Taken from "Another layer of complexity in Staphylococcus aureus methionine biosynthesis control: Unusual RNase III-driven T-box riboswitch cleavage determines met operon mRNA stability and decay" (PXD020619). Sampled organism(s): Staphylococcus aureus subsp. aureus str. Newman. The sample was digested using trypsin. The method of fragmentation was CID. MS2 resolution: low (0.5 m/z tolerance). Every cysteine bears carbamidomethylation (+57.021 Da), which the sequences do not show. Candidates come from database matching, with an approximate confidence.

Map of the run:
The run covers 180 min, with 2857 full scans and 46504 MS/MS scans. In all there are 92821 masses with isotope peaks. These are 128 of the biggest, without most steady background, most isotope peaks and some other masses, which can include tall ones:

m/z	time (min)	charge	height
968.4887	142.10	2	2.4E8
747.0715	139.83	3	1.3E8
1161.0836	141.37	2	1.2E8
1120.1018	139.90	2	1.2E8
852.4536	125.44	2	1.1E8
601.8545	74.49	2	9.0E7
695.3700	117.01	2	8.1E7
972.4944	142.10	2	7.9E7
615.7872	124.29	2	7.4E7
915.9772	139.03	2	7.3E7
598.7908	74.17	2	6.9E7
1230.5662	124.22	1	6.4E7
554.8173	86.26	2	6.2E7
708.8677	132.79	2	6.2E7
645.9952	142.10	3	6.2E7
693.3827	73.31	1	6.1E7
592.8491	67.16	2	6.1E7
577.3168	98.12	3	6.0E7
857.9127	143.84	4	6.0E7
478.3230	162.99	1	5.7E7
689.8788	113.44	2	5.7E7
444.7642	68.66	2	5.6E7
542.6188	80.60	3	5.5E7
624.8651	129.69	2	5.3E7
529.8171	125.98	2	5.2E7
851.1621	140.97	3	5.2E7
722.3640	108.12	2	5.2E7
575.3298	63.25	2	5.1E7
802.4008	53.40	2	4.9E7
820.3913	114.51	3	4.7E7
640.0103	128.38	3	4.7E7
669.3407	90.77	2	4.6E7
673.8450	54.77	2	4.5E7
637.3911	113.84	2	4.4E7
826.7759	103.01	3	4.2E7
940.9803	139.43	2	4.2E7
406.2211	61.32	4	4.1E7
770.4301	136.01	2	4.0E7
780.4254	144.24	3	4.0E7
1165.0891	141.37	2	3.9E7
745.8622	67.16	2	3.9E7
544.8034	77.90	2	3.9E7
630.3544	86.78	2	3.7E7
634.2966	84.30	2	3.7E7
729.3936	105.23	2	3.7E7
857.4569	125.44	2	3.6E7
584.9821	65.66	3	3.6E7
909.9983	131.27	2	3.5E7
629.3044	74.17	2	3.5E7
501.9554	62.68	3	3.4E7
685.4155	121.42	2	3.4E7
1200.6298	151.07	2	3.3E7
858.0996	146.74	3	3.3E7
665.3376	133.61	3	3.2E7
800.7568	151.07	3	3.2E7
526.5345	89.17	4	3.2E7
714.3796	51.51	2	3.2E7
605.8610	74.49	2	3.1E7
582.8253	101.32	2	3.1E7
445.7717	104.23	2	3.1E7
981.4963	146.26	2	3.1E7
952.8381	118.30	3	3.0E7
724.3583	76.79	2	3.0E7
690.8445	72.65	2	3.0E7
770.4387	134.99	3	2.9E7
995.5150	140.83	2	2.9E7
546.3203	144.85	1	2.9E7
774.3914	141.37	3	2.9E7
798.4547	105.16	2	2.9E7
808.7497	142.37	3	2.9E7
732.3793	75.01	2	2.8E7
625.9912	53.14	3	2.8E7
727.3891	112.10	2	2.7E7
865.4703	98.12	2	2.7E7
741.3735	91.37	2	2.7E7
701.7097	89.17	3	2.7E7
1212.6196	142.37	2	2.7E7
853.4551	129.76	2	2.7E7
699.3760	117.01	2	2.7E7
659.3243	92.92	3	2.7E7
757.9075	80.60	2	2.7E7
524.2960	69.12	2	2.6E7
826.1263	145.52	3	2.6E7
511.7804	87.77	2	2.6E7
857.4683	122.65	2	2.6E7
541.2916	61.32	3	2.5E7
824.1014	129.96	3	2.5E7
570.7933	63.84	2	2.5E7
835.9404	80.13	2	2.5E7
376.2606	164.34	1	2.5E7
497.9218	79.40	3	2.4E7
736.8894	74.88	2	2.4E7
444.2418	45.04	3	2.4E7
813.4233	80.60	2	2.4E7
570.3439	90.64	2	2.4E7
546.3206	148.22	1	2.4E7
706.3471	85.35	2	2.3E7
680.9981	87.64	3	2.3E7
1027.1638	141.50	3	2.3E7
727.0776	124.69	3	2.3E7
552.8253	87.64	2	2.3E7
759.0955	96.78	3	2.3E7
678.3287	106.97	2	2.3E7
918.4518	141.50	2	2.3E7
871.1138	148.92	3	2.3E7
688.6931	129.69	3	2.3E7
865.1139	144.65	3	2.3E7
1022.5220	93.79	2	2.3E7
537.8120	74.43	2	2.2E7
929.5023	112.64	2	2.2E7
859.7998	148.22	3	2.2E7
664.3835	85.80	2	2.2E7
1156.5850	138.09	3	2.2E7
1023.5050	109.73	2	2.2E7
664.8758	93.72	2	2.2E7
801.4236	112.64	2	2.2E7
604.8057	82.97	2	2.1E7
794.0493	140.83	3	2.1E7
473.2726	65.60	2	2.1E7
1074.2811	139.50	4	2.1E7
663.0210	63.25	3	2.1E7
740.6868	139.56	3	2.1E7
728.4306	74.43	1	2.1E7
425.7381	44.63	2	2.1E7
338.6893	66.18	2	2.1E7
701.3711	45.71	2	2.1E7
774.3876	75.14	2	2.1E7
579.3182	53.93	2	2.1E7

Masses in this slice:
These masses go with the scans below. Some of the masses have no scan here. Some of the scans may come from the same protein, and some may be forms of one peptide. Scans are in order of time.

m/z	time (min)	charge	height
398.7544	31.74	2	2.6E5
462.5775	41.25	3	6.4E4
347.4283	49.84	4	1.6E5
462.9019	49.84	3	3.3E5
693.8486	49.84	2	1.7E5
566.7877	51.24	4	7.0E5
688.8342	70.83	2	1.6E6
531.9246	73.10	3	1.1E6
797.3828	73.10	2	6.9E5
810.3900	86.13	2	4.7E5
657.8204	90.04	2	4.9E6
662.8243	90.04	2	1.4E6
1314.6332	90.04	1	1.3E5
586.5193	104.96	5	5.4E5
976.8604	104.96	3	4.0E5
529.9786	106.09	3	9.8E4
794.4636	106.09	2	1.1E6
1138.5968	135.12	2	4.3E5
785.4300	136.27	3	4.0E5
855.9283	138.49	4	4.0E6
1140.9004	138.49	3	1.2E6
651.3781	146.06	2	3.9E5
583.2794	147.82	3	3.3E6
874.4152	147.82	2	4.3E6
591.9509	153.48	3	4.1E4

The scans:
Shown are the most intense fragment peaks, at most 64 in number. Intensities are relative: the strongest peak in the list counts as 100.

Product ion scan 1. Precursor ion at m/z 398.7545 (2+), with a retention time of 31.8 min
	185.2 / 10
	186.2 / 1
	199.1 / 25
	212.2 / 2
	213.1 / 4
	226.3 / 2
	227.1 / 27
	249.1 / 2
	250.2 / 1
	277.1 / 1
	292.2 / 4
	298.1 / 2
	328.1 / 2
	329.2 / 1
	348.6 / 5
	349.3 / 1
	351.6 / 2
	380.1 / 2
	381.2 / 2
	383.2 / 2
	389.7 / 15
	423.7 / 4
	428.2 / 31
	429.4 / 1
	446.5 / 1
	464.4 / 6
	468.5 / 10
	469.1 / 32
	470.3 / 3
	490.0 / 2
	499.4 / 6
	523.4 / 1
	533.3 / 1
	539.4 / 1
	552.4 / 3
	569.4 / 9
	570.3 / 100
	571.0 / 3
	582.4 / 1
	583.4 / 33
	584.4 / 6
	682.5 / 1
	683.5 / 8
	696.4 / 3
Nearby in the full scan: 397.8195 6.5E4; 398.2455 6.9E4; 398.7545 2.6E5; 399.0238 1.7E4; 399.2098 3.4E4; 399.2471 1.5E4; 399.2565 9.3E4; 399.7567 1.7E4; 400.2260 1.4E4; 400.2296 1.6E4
Assigned peaks: a2+ (199.1) | b2+ (227.1) | precursor-H2O++ (389.7) | y5+ (499.4) | y6-H2O+ (552.4) | y6+ (570.3) | y7+ (683.5)
Interpretation: ILATSVGK(+8)
Estimated probability: 0.98

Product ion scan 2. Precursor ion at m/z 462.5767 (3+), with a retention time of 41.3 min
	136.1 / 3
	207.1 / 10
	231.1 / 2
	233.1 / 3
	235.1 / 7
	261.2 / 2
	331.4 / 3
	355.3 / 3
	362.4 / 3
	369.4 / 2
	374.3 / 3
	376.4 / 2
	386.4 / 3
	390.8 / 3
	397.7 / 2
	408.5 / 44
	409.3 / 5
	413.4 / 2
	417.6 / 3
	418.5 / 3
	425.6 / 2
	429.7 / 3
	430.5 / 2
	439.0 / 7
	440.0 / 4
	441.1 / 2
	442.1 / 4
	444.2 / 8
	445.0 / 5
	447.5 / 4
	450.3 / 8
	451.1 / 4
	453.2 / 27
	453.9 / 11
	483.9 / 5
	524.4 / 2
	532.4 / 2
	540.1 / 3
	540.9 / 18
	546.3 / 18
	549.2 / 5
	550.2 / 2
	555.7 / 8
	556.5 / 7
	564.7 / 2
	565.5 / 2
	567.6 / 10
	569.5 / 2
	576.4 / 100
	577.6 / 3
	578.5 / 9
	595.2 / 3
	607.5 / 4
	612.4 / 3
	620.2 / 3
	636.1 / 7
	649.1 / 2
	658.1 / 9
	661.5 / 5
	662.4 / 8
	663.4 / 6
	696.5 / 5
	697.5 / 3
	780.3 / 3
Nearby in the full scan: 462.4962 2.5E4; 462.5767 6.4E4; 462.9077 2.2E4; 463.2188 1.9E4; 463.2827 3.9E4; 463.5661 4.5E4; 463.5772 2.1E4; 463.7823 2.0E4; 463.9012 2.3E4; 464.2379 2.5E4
Assigned peaks: imm. Y (136.1) | a2+ or y3++ (207.1) | b2+ (235.1) | y9++ (540.9) | b10++ (555.7) | y10-H2O++ or y10-NH3++ (567.6) | y10++ (576.4) | y11++ (658.1)
Interpretation: AYANGFVHLHTR
Estimated probability: 0.90

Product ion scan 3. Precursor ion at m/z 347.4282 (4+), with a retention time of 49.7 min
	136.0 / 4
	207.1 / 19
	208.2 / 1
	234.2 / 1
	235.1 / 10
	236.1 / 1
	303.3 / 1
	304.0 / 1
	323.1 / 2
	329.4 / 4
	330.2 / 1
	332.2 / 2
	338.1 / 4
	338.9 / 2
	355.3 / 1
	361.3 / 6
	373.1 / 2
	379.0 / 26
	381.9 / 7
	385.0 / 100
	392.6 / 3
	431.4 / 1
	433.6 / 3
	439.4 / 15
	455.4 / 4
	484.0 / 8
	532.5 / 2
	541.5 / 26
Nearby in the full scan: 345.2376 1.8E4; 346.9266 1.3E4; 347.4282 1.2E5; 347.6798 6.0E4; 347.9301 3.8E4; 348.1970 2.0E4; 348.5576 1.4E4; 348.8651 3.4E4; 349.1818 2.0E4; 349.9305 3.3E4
Assigned peaks: imm. Y (136.0) | a2+ or y3++ (207.1) | b2+ (235.1) | y9+++ (361.3) | y10-H2O+++ (379.0) | y6++ (381.9) | y10+++ (385.0) | y11+++ (439.4) | y7++ (455.4) | y8++ (484.0) | y9++ (541.5)
Interpretation: AYAN(deam)GFVHLHTR
Estimated probability: 0.95

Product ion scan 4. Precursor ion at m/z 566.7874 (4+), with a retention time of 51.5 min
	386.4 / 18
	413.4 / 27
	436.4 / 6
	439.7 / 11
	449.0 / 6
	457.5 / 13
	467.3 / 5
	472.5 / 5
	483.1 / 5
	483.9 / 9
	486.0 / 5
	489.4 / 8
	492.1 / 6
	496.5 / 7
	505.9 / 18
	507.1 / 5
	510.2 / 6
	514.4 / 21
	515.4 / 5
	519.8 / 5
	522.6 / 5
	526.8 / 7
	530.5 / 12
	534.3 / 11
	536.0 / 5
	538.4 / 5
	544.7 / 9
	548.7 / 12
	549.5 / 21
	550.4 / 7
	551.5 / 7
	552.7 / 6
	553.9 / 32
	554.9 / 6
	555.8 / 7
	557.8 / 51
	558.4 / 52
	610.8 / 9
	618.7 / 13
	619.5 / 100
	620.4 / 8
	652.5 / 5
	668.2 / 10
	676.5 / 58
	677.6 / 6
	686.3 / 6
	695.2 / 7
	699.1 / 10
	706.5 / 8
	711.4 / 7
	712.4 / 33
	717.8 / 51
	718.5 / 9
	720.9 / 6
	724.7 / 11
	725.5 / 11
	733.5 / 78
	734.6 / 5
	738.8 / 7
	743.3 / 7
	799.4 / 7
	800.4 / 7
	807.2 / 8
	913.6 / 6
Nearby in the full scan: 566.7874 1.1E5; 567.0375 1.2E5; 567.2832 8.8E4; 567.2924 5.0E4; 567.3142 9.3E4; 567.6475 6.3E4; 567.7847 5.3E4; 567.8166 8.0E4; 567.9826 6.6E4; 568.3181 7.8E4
Assigned peaks: y10+++ (413.4) | b9++ (457.5) | b10++ (514.4) | b11-H2O++ (553.9) | y10++ (619.5) | b7+ (652.5) | y11++ (676.5) | y18+++ (699.1) | y19+++ (717.8) | y12++ (733.5) | b8+ (799.4) | b9+ (913.6)
Interpretation: IGVHASSFNNPTFTEEQNK(+8)K(+8)
Estimated probability: 0.50

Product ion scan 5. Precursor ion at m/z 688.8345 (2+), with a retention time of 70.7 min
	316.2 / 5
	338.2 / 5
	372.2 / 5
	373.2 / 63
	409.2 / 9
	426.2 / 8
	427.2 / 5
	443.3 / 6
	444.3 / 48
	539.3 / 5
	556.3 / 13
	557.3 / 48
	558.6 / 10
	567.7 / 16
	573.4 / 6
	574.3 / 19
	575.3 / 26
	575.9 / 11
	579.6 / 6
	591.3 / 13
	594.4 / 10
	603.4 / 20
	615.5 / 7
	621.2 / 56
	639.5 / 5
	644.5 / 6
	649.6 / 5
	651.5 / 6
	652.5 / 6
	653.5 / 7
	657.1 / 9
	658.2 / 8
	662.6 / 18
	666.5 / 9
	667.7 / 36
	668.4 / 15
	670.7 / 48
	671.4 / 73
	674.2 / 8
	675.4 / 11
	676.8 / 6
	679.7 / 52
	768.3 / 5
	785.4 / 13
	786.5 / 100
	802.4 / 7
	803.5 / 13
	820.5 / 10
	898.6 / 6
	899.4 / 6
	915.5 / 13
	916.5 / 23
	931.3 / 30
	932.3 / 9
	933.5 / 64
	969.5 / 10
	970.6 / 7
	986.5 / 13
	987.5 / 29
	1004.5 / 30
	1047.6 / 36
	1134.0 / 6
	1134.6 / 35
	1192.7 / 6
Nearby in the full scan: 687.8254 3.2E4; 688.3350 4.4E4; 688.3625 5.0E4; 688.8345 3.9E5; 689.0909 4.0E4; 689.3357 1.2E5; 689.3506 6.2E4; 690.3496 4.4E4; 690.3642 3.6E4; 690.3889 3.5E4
Assigned peaks: y2+ (316.2) | y3+ (373.2) | y4+ or b5+ (444.3) | y5-H2O+ (539.3) | y5+ (557.3) | b6-H2O+ (573.4) | b6-NH3+ (574.3) | b6+ (591.3) | y11-H2O++ (594.4) | y11++ (603.4) | y12-H2O++ (651.5) | b7-NH3+ (675.4) | precursor-H2O++ (679.7) | y7+ (786.5) | b8-H2O+ (802.4) | b8+ (820.5) | y8-H2O+ or b9-H2O+ (915.5) | b9-NH3+ or y8-NH3+ (916.5) | y8+ (933.5) | b10-H2O+ (986.5) | b10-NH3+ (987.5) | b10+ (1004.5) | y9+ (1047.6) | y10+ (1134.6) | b12+ (1192.7)
Interpretation: GNASNFTQLAGMR(+10)
Estimated probability: 0.99

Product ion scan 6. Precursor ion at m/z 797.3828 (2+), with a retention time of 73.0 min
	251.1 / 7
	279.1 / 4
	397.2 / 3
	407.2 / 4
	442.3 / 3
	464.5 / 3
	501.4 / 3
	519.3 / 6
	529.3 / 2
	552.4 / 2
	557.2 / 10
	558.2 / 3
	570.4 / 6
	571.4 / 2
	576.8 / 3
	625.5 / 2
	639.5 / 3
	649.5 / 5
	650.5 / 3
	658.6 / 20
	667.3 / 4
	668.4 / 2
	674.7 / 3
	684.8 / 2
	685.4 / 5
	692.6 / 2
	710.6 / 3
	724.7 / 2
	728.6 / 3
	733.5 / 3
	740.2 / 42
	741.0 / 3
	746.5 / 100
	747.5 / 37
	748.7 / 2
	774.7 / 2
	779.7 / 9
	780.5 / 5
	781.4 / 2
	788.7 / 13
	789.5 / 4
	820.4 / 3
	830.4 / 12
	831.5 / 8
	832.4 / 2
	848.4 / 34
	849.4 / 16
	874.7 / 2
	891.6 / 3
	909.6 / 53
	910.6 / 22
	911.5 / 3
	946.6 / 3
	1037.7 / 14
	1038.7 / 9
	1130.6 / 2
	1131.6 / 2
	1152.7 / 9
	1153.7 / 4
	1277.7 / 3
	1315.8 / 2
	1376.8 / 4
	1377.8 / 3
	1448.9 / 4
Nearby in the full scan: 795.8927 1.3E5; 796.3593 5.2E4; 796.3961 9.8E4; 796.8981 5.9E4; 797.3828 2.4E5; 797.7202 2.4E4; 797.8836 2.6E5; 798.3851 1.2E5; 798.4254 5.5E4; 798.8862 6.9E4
Assigned peaks: b2+ (279.1) | b3+ (442.3) | a4+ (529.3) | b4+ (557.2) | b4+ isotope (558.2) | y11++ (658.6) | b5-H2O+ (667.3) | b5+ (685.4) | y12++ (740.2) | y7+ (746.5) | y7+ isotope (747.5) | precursor-H2O++ (788.7) | a6+ (820.4) | b6-H2O+ (830.4) | b6+ (848.4) | b6+ isotope (849.4) | y8+ (909.6) | y8+ isotope (910.6) | y9+ (1037.7) | y9+ isotope (1038.7) | b9+ (1130.6) | y10+ (1152.7) | y10+ isotope (1153.7) | b10+ (1277.7) | y11+ (1315.8) | b11+ (1376.8) | b11+ isotope (1377.8)
Interpretation: DYYDKYPGQFVAK
Estimated probability: 0.99

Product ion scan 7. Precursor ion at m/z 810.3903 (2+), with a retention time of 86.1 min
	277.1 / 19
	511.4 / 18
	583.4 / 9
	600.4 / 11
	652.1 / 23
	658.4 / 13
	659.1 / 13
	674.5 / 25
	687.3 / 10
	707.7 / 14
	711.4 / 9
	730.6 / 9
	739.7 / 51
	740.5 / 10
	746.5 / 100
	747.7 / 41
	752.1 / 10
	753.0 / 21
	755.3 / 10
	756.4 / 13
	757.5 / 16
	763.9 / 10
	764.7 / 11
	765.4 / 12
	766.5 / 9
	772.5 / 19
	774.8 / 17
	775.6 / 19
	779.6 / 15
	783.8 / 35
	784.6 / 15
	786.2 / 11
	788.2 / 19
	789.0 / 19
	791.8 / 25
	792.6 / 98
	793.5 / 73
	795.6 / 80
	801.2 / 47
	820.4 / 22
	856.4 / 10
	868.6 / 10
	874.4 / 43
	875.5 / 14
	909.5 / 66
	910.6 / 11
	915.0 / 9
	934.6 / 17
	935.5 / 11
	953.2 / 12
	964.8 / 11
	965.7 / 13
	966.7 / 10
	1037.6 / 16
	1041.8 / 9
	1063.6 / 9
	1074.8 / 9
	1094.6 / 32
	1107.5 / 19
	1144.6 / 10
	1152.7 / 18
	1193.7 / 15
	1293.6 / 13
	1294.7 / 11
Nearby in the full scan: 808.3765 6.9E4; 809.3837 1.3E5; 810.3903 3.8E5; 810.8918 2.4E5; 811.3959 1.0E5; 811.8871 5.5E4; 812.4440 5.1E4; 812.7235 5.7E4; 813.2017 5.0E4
Compared with scan 6, the neutral mass is about 26.02 Da heavier. The peaks in common include that scan's y7+, y8+, y9+, y10+, y11++ and y12++. Shifted by that mass: scan 6's b4+ to 583.4, b5+ to 711.4, b6+ to 874.4.
Assigned peaks: a2+ (277.1) | b4+ (583.4) | y11++ (658.4) | b5+ (711.4) | y12++ (739.7) | y7+ (746.5) | precursor-H2O++ (801.2) | b6-H2O+ (856.4) | b6+ (874.4) | b6+ isotope (875.5) | y8+ (909.5) | y8+ isotope (910.6) | y9+ (1037.6) | y10+ (1152.7)
Interpretation: (+26)-DYYDKYPGQFVAK
Estimated probability: 0.65

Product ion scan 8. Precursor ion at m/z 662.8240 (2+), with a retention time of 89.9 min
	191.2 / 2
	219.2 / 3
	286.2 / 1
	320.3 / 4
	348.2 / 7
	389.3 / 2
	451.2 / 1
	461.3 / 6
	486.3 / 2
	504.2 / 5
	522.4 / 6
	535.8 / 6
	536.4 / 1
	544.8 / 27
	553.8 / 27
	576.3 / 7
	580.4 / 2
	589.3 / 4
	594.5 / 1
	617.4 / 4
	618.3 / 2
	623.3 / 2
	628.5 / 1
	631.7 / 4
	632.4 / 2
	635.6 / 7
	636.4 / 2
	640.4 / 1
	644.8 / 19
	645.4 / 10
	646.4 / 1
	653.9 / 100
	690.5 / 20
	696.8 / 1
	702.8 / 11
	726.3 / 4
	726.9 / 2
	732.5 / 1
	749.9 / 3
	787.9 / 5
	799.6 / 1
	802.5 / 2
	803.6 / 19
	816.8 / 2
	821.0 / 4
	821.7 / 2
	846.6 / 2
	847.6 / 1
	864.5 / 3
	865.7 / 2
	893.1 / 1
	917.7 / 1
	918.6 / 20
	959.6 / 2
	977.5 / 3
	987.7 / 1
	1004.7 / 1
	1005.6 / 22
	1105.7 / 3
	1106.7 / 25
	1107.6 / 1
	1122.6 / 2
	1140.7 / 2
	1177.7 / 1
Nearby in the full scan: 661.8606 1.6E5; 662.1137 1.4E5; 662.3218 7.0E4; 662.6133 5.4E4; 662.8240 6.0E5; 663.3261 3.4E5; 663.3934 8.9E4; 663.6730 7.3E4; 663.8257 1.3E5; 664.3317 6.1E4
Assigned peaks: b2+ (219.2) | b3+ (320.3) | y2+ (348.2) | b4-H2O+ (389.3) | y3+ (461.3) | b5-H2O+ (504.2) | b5+ (522.4) | y9-H2O++ (544.8) | y9++ (553.8) | y4+ (576.3) | y10-H2O++ (580.4) | y10++ (589.3) | b6-H2O+ (617.4) | b6-H2O+ isotope (618.3) | b6+ (635.6) | b6+ isotope (636.4) | precursor-H2O++ (653.9) | y5+ (690.5) | y6+ (803.6) | b8+ (864.5) | b8+ isotope (865.7) | y7+ (918.6) | b9+ (977.5) | y8+ (1005.6) | y9+ (1106.7) | y9+ isotope (1107.6) | b10-H2O+ (1122.6)
Interpretation: FATSDLNDLYR(+10)
Estimated probability: 0.99

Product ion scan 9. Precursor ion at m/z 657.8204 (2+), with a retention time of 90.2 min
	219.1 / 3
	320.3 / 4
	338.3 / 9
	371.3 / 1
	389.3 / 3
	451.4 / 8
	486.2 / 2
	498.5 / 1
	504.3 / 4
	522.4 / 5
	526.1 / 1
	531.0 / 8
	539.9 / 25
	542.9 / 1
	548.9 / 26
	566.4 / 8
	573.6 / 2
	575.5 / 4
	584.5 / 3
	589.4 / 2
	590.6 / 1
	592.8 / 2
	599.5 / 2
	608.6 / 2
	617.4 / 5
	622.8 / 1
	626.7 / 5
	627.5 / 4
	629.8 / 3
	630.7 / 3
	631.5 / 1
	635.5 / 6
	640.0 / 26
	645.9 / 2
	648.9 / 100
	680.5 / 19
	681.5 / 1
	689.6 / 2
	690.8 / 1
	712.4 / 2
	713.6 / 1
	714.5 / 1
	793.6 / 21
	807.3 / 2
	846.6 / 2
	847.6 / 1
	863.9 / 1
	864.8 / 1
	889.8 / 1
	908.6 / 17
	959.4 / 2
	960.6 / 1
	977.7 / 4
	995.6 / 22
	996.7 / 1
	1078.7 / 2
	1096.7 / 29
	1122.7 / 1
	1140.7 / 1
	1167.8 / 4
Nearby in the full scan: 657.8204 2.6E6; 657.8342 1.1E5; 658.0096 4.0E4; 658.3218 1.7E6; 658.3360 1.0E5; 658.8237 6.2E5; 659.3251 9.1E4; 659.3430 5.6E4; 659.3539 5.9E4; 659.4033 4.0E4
Against scan 8, this peptide measures about 10.01 Da lighter. The peaks in common include that scan's b5+ and b6+. Moved by the same mass: scan 8's y2+ to 338.3, y3+ to 451.4, y4+ to 566.4, y5+ to 680.5, y6+ to 793.6.
Assigned peaks: y2+ (338.3) | b4-H2O+ (389.3) | y3+ (451.4) | b5-H2O+ (504.3) | b5+ (522.4) | y9-H2O++ (539.9) | y9++ (548.9) | y4+ (566.4) | y10-H2O++ (575.5) | y10++ (584.5) | b6-H2O+ (617.4) | b6+ (635.5) | precursor-H2O++ (648.9) | y5+ (680.5) | y5+ isotope (681.5) | y6+ (793.6) | y7+ (908.6) | y8+ (995.6) | y8+ isotope (996.7) | y9+ (1096.7) | b10+ (1140.7) | y10+ (1167.8)
Interpretation: FATSDLNDLYR
Estimated probability: 0.99

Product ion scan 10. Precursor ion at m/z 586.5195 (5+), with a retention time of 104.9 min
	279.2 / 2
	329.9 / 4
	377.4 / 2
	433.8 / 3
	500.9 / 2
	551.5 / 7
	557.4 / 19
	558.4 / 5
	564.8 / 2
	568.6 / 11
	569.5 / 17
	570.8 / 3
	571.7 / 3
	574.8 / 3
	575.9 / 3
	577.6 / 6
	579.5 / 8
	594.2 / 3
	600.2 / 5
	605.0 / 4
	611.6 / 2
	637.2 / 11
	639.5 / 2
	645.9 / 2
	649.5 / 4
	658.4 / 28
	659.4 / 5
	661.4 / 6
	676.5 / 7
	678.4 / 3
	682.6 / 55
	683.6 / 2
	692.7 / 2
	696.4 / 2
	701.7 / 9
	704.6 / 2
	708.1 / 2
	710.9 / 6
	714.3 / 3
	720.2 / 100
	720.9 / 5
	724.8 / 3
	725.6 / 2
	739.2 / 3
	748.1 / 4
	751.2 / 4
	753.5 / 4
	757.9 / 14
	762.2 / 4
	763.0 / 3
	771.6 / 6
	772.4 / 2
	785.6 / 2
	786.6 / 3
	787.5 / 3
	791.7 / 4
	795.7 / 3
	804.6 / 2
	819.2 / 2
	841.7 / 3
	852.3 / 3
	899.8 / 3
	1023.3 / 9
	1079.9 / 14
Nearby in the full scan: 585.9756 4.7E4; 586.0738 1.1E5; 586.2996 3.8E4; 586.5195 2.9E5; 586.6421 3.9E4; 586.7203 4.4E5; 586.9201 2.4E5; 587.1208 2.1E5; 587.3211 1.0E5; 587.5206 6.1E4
Assigned peaks: y5+ (557.4) | y5+ isotope (558.4) | y15-H2O+++ or b14+++ (568.6) | b5+ (637.2) | y6+ (658.4) | y6+ isotope (659.4) | b17+++ or y12-H2O++ (682.6) | b18+++ (720.2) | y13++ (748.1) | y7-H2O+ (753.5) | b19+++ (757.9) | y7+ (771.6) | y7+ isotope (772.4) | b17++ (1023.3) | b18++ (1079.9)
Interpretation: ETIRHPETDEIIIRPDELITPEIAK
Estimated probability: 0.99

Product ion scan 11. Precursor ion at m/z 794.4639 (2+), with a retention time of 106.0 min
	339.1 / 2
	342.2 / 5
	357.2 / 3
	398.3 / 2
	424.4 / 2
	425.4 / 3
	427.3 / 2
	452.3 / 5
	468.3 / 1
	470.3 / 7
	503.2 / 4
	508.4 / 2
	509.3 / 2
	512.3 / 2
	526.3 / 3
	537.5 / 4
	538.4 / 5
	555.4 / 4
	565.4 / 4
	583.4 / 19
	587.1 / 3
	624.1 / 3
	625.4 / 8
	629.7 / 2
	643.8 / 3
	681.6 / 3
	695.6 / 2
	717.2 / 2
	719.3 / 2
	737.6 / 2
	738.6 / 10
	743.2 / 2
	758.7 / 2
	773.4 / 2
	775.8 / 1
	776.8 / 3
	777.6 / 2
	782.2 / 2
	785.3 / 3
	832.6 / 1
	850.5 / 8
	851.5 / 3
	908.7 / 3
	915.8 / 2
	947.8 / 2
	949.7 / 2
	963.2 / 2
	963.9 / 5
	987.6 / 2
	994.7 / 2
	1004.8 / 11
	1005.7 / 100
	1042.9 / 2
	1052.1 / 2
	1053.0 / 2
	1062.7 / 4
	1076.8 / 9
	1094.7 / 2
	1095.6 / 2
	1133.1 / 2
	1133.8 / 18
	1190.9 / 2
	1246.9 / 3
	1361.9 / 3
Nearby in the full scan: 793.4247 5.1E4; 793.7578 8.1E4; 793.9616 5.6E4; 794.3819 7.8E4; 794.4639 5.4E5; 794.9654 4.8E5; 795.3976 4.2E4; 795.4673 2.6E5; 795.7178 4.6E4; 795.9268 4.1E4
Assigned peaks: b3+ (342.2) | b5+ (512.3) | y4+ (526.3) | a6+ (555.4) | b6-H2O+ (565.4) | b6+ (583.4) | y12++ (624.1) | y5+ (625.4) | y13++ (681.6) | b8+ (737.6) | y6+ (738.6) | b9+ (850.5) | y8+ (908.7) | y9+ (1005.7) | b11+ (1062.7) | y10+ (1076.8) | y11+ (1133.8) | y12+ (1246.9) | y13+ (1361.9)
Interpretation: LLDLGAPGIIVQNEK(+8)
Estimated probability: 0.99

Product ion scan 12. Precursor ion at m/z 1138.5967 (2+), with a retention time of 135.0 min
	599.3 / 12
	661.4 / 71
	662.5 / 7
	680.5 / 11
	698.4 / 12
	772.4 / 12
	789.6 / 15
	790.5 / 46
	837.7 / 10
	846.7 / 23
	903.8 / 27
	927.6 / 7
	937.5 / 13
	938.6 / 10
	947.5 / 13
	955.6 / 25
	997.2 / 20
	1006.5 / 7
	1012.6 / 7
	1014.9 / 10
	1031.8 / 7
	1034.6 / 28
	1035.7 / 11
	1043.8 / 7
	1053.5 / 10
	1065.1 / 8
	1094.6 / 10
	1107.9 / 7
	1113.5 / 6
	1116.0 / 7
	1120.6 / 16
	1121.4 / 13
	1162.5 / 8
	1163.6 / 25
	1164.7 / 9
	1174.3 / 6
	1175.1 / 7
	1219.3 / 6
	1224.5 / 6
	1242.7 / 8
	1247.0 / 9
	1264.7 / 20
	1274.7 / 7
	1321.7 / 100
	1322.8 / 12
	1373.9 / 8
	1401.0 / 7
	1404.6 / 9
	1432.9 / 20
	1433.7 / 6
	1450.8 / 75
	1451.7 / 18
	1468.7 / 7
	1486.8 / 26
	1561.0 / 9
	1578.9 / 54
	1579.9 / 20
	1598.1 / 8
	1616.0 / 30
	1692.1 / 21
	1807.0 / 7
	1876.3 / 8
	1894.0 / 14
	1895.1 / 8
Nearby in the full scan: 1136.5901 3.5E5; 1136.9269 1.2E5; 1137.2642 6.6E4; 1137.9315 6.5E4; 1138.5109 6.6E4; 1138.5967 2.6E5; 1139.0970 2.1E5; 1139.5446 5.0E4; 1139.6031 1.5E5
Assigned peaks: y5+ (661.4) | y5+ isotope (662.5) | b7-H2O+ (680.5) | b7+ (698.4) | y6-H2O+ (772.4) | y6+ (790.5) | y14-H2O++ (837.7) | y14++ (846.7) | a9+ (927.6) | b9-H2O+ (937.5) | y16++ (947.5) | b9+ (955.6) | y17++ (997.2) | b10+ (1012.6) | y8+ (1034.6) | y8+ isotope (1035.7) | y18++ (1053.5) | y9+ (1163.6) | y9+ isotope (1164.7) | b12+ (1242.7) | y10+ (1264.7) | y11+ (1321.7) | y11+ isotope (1322.8) | b13+ (1373.9) | y12+ (1450.8) | y12+ isotope (1451.7) | b14-H2O+ (1468.7) | b14+ (1486.8) | y13+ (1578.9) | y13+ isotope (1579.9) | b15+ (1616.0) | y14+ (1692.1) | y15+ (1807.0) | y16+ (1894.0) | y16+ isotope (1895.1)
Interpretation: GLLVSDIKEGTEMIEPFIER
Estimated probability: 0.99

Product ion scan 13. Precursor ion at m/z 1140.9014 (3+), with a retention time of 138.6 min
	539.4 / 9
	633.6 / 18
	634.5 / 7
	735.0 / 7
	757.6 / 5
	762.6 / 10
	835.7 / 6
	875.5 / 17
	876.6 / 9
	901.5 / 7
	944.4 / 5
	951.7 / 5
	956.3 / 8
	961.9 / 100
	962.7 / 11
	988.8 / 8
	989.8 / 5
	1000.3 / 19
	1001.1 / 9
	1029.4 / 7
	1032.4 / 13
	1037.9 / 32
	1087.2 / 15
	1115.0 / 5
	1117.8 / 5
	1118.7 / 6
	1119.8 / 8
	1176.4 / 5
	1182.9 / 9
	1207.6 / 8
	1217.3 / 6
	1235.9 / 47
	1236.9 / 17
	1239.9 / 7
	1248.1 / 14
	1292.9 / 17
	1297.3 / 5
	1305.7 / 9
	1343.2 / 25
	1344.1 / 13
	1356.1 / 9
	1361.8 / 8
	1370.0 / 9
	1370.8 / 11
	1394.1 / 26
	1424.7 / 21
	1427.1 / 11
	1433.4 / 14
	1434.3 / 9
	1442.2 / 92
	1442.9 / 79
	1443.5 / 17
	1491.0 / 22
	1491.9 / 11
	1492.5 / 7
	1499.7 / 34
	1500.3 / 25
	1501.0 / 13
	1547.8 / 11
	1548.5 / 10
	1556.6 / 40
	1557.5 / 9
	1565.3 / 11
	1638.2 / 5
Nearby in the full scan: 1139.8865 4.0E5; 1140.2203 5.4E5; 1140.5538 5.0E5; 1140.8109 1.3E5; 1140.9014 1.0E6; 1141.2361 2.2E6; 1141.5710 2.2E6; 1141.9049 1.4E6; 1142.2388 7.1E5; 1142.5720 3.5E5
Assigned peaks: b4+ (539.4) | y5+ (633.6) | y5+ isotope (634.5) | y6+ (762.6) | y7+ (875.5) | y7+ isotope (876.6) | b8+ (951.7) | y25+++ (961.9) | y8+ (988.8) | y8+ isotope (989.8) | y16++ (1029.4) | y27+++ (1037.9) | y9+ (1117.8) | b11-H2O+ (1176.4) | b21++ (1217.3) | y21++ (1235.9) | y23++ (1343.2) | y25++ (1442.2) | b25++ (1442.9) | y26++ (1499.7)
Interpretation: YFIDPTTLGEGGLKEYFENEELIEPFNKK
Estimated probability: 0.99

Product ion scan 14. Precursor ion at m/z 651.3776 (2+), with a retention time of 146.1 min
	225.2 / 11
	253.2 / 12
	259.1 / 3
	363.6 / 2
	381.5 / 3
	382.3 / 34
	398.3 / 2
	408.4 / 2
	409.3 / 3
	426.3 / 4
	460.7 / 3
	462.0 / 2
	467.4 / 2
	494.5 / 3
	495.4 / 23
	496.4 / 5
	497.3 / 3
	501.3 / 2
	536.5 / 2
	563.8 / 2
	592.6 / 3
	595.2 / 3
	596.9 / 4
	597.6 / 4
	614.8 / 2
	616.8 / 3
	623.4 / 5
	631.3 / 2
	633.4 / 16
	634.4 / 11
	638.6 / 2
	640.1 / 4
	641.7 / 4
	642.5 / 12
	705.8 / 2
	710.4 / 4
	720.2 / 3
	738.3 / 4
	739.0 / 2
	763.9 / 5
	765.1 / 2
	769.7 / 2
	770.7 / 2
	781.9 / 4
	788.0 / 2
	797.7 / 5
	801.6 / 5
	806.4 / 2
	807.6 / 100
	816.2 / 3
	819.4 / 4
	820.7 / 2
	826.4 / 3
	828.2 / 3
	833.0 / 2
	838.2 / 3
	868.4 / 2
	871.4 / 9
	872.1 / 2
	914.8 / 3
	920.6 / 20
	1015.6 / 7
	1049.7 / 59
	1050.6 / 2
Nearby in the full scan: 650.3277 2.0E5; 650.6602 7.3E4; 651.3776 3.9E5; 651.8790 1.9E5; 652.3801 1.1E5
Assigned peaks: a2+ (225.2) | b2+ (253.2) | b3+ (382.3) | y3+ (409.3) | a4+ (467.4) | b4+ (495.4) | y4+ (496.4) | precursor-H2O++ (642.5) | y6+ (710.4) | y7+ (807.6) | y8+ (920.6) | y9+ (1049.7) | y9+ isotope (1050.6)
Interpretation: (+26)-IIELPITSSFR
Estimated probability: 0.85

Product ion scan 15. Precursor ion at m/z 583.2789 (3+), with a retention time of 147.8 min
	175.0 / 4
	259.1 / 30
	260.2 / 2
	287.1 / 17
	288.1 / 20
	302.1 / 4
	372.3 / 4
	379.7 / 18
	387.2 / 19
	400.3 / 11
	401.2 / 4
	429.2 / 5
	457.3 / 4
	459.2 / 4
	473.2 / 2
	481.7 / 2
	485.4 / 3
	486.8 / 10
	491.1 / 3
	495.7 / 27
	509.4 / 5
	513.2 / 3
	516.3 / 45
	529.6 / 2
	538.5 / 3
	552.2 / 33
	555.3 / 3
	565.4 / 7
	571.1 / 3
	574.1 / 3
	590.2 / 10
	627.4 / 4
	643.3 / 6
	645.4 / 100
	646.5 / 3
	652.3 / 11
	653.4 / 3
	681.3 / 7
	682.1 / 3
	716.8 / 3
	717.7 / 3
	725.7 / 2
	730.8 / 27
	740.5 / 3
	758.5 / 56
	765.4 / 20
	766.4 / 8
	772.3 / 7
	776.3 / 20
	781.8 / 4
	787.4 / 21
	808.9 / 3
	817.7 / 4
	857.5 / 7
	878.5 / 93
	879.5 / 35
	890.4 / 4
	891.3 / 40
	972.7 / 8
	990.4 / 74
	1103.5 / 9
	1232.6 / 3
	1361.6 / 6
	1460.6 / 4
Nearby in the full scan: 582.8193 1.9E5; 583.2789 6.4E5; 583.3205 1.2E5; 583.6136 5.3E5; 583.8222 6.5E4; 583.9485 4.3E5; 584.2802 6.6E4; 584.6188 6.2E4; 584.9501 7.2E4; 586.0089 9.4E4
Assigned peaks: y1+ (175.0) | y4++ (259.1) | y2+ (288.1) | y6++ (379.7) | y3+ (387.2) | y7++ (429.2) | b4-H2O+ (473.2) | y8++ or b8-H2O++ (486.8) | b4+ (491.1) | b8++ (495.7) | y4+ (516.3) | b9++ (552.2) | b5+ (590.2) | y5-H2O+ (627.4) | y5+ (645.4) | y5+ isotope (646.5) | b11++ (681.3) | b12++ (730.8) | y6-H2O+ (740.5) | y6+ (758.5) | b6+ (776.3) | b13++ (787.4) | y13++ (808.9) | y7+ (857.5) | b7+ (891.3) | y8+ (972.7) | b8+ (990.4) | b9+ (1103.5) | b10+ (1232.6) | b11+ (1361.6) | b12+ (1460.6)
Interpretation: MDDEVWDVLEEVIR
Estimated probability: 0.99

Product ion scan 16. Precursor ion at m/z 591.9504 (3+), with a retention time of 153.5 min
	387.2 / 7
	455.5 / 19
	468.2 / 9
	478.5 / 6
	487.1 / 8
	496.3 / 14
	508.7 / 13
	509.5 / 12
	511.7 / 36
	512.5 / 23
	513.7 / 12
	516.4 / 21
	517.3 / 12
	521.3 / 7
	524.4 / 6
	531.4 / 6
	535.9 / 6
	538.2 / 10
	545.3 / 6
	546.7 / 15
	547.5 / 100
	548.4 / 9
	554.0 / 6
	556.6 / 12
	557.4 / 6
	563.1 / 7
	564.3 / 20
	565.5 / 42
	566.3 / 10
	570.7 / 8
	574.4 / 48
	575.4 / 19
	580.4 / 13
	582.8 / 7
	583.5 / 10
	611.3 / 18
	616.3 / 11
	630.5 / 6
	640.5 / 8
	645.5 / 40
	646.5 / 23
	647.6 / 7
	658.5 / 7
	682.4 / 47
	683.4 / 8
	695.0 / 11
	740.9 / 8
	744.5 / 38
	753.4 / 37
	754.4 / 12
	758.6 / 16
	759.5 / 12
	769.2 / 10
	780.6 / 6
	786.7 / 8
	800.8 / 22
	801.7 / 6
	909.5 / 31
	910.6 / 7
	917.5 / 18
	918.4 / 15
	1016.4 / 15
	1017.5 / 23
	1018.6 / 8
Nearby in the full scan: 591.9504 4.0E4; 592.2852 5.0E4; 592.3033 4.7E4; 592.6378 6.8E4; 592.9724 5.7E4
Assigned peaks: y8++ (487.1) | y4+ (516.4) | b9++ (565.5) | b5+ (616.3) | y5+ (645.5) | y6+ (758.6) | b7+ (917.5) | b8+ (1016.4)
Interpretation: (+26)-MDDEVWDVLEEVIR
Estimated probability: 0.35

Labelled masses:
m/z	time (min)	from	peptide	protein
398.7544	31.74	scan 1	ILATSVGK(+8)	rpoC
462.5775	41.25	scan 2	AYANGFVHLHTR	rpoC
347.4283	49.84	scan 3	AYAN(deam)GFVHLHTR	rpoC
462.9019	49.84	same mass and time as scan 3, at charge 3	AYAN(deam)GFVHLHTR	rpoC
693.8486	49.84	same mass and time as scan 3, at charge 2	AYAN(deam)GFVHLHTR	rpoC
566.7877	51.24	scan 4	IGVHASSFNNPTFTEEQNK(+8)K(+8) (uncertain)	rpoC, if the peptide is right
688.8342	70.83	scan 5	GNASNFTQLAGMR(+10)	rpoC
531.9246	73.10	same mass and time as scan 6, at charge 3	DYYDKYPGQFVAK	rpoC
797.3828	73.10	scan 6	DYYDKYPGQFVAK	rpoC
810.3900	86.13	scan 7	(+26)-DYYDKYPGQFVAK (uncertain)	rpoC, if the peptide is right
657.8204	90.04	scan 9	FATSDLNDLYR	rpoC
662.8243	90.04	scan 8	FATSDLNDLYR(+10)	rpoC
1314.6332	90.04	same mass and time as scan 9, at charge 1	FATSDLNDLYR	rpoC
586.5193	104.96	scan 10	ETIRHPETDEIIIRPDELITPEIAK	rpoC
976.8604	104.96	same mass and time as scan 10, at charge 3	ETIRHPETDEIIIRPDELITPEIAK	rpoC
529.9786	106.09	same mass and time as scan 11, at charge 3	LLDLGAPGIIVQNEK(+8)	rpoC
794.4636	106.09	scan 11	LLDLGAPGIIVQNEK(+8)	rpoC
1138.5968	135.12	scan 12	GLLVSDIKEGTEMIEPFIER	rpoC
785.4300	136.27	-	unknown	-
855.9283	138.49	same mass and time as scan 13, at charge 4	YFIDPTTLGEGGLKEYFENEELIEPFNKK	rpoC
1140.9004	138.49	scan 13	YFIDPTTLGEGGLKEYFENEELIEPFNKK	rpoC
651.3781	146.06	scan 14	(+26)-IIELPITSSFR	rpoC
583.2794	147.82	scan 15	MDDEVWDVLEEVIR	rpoC
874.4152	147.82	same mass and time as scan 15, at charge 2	MDDEVWDVLEEVIR	rpoC
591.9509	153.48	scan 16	(+26)-MDDEVWDVLEEVIR (only a guess)	rpoC, if the peptide is right

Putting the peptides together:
- Scans 1, 2, 3, 5, 6, 8, 9, 10, 11, 12, 13, 14 and 15: 11 peptides of DNA-directed RNA polymerase subunit beta' (rpoC, P60284). These scans cover residues 157-169, 249-259, 271-285, 393-406, 525-536, 557-564, 594-622, 740-752, 762-772, 827-846 and 854-878 of its 1207 residues. Scans 4, 7 and 16 may belong here too.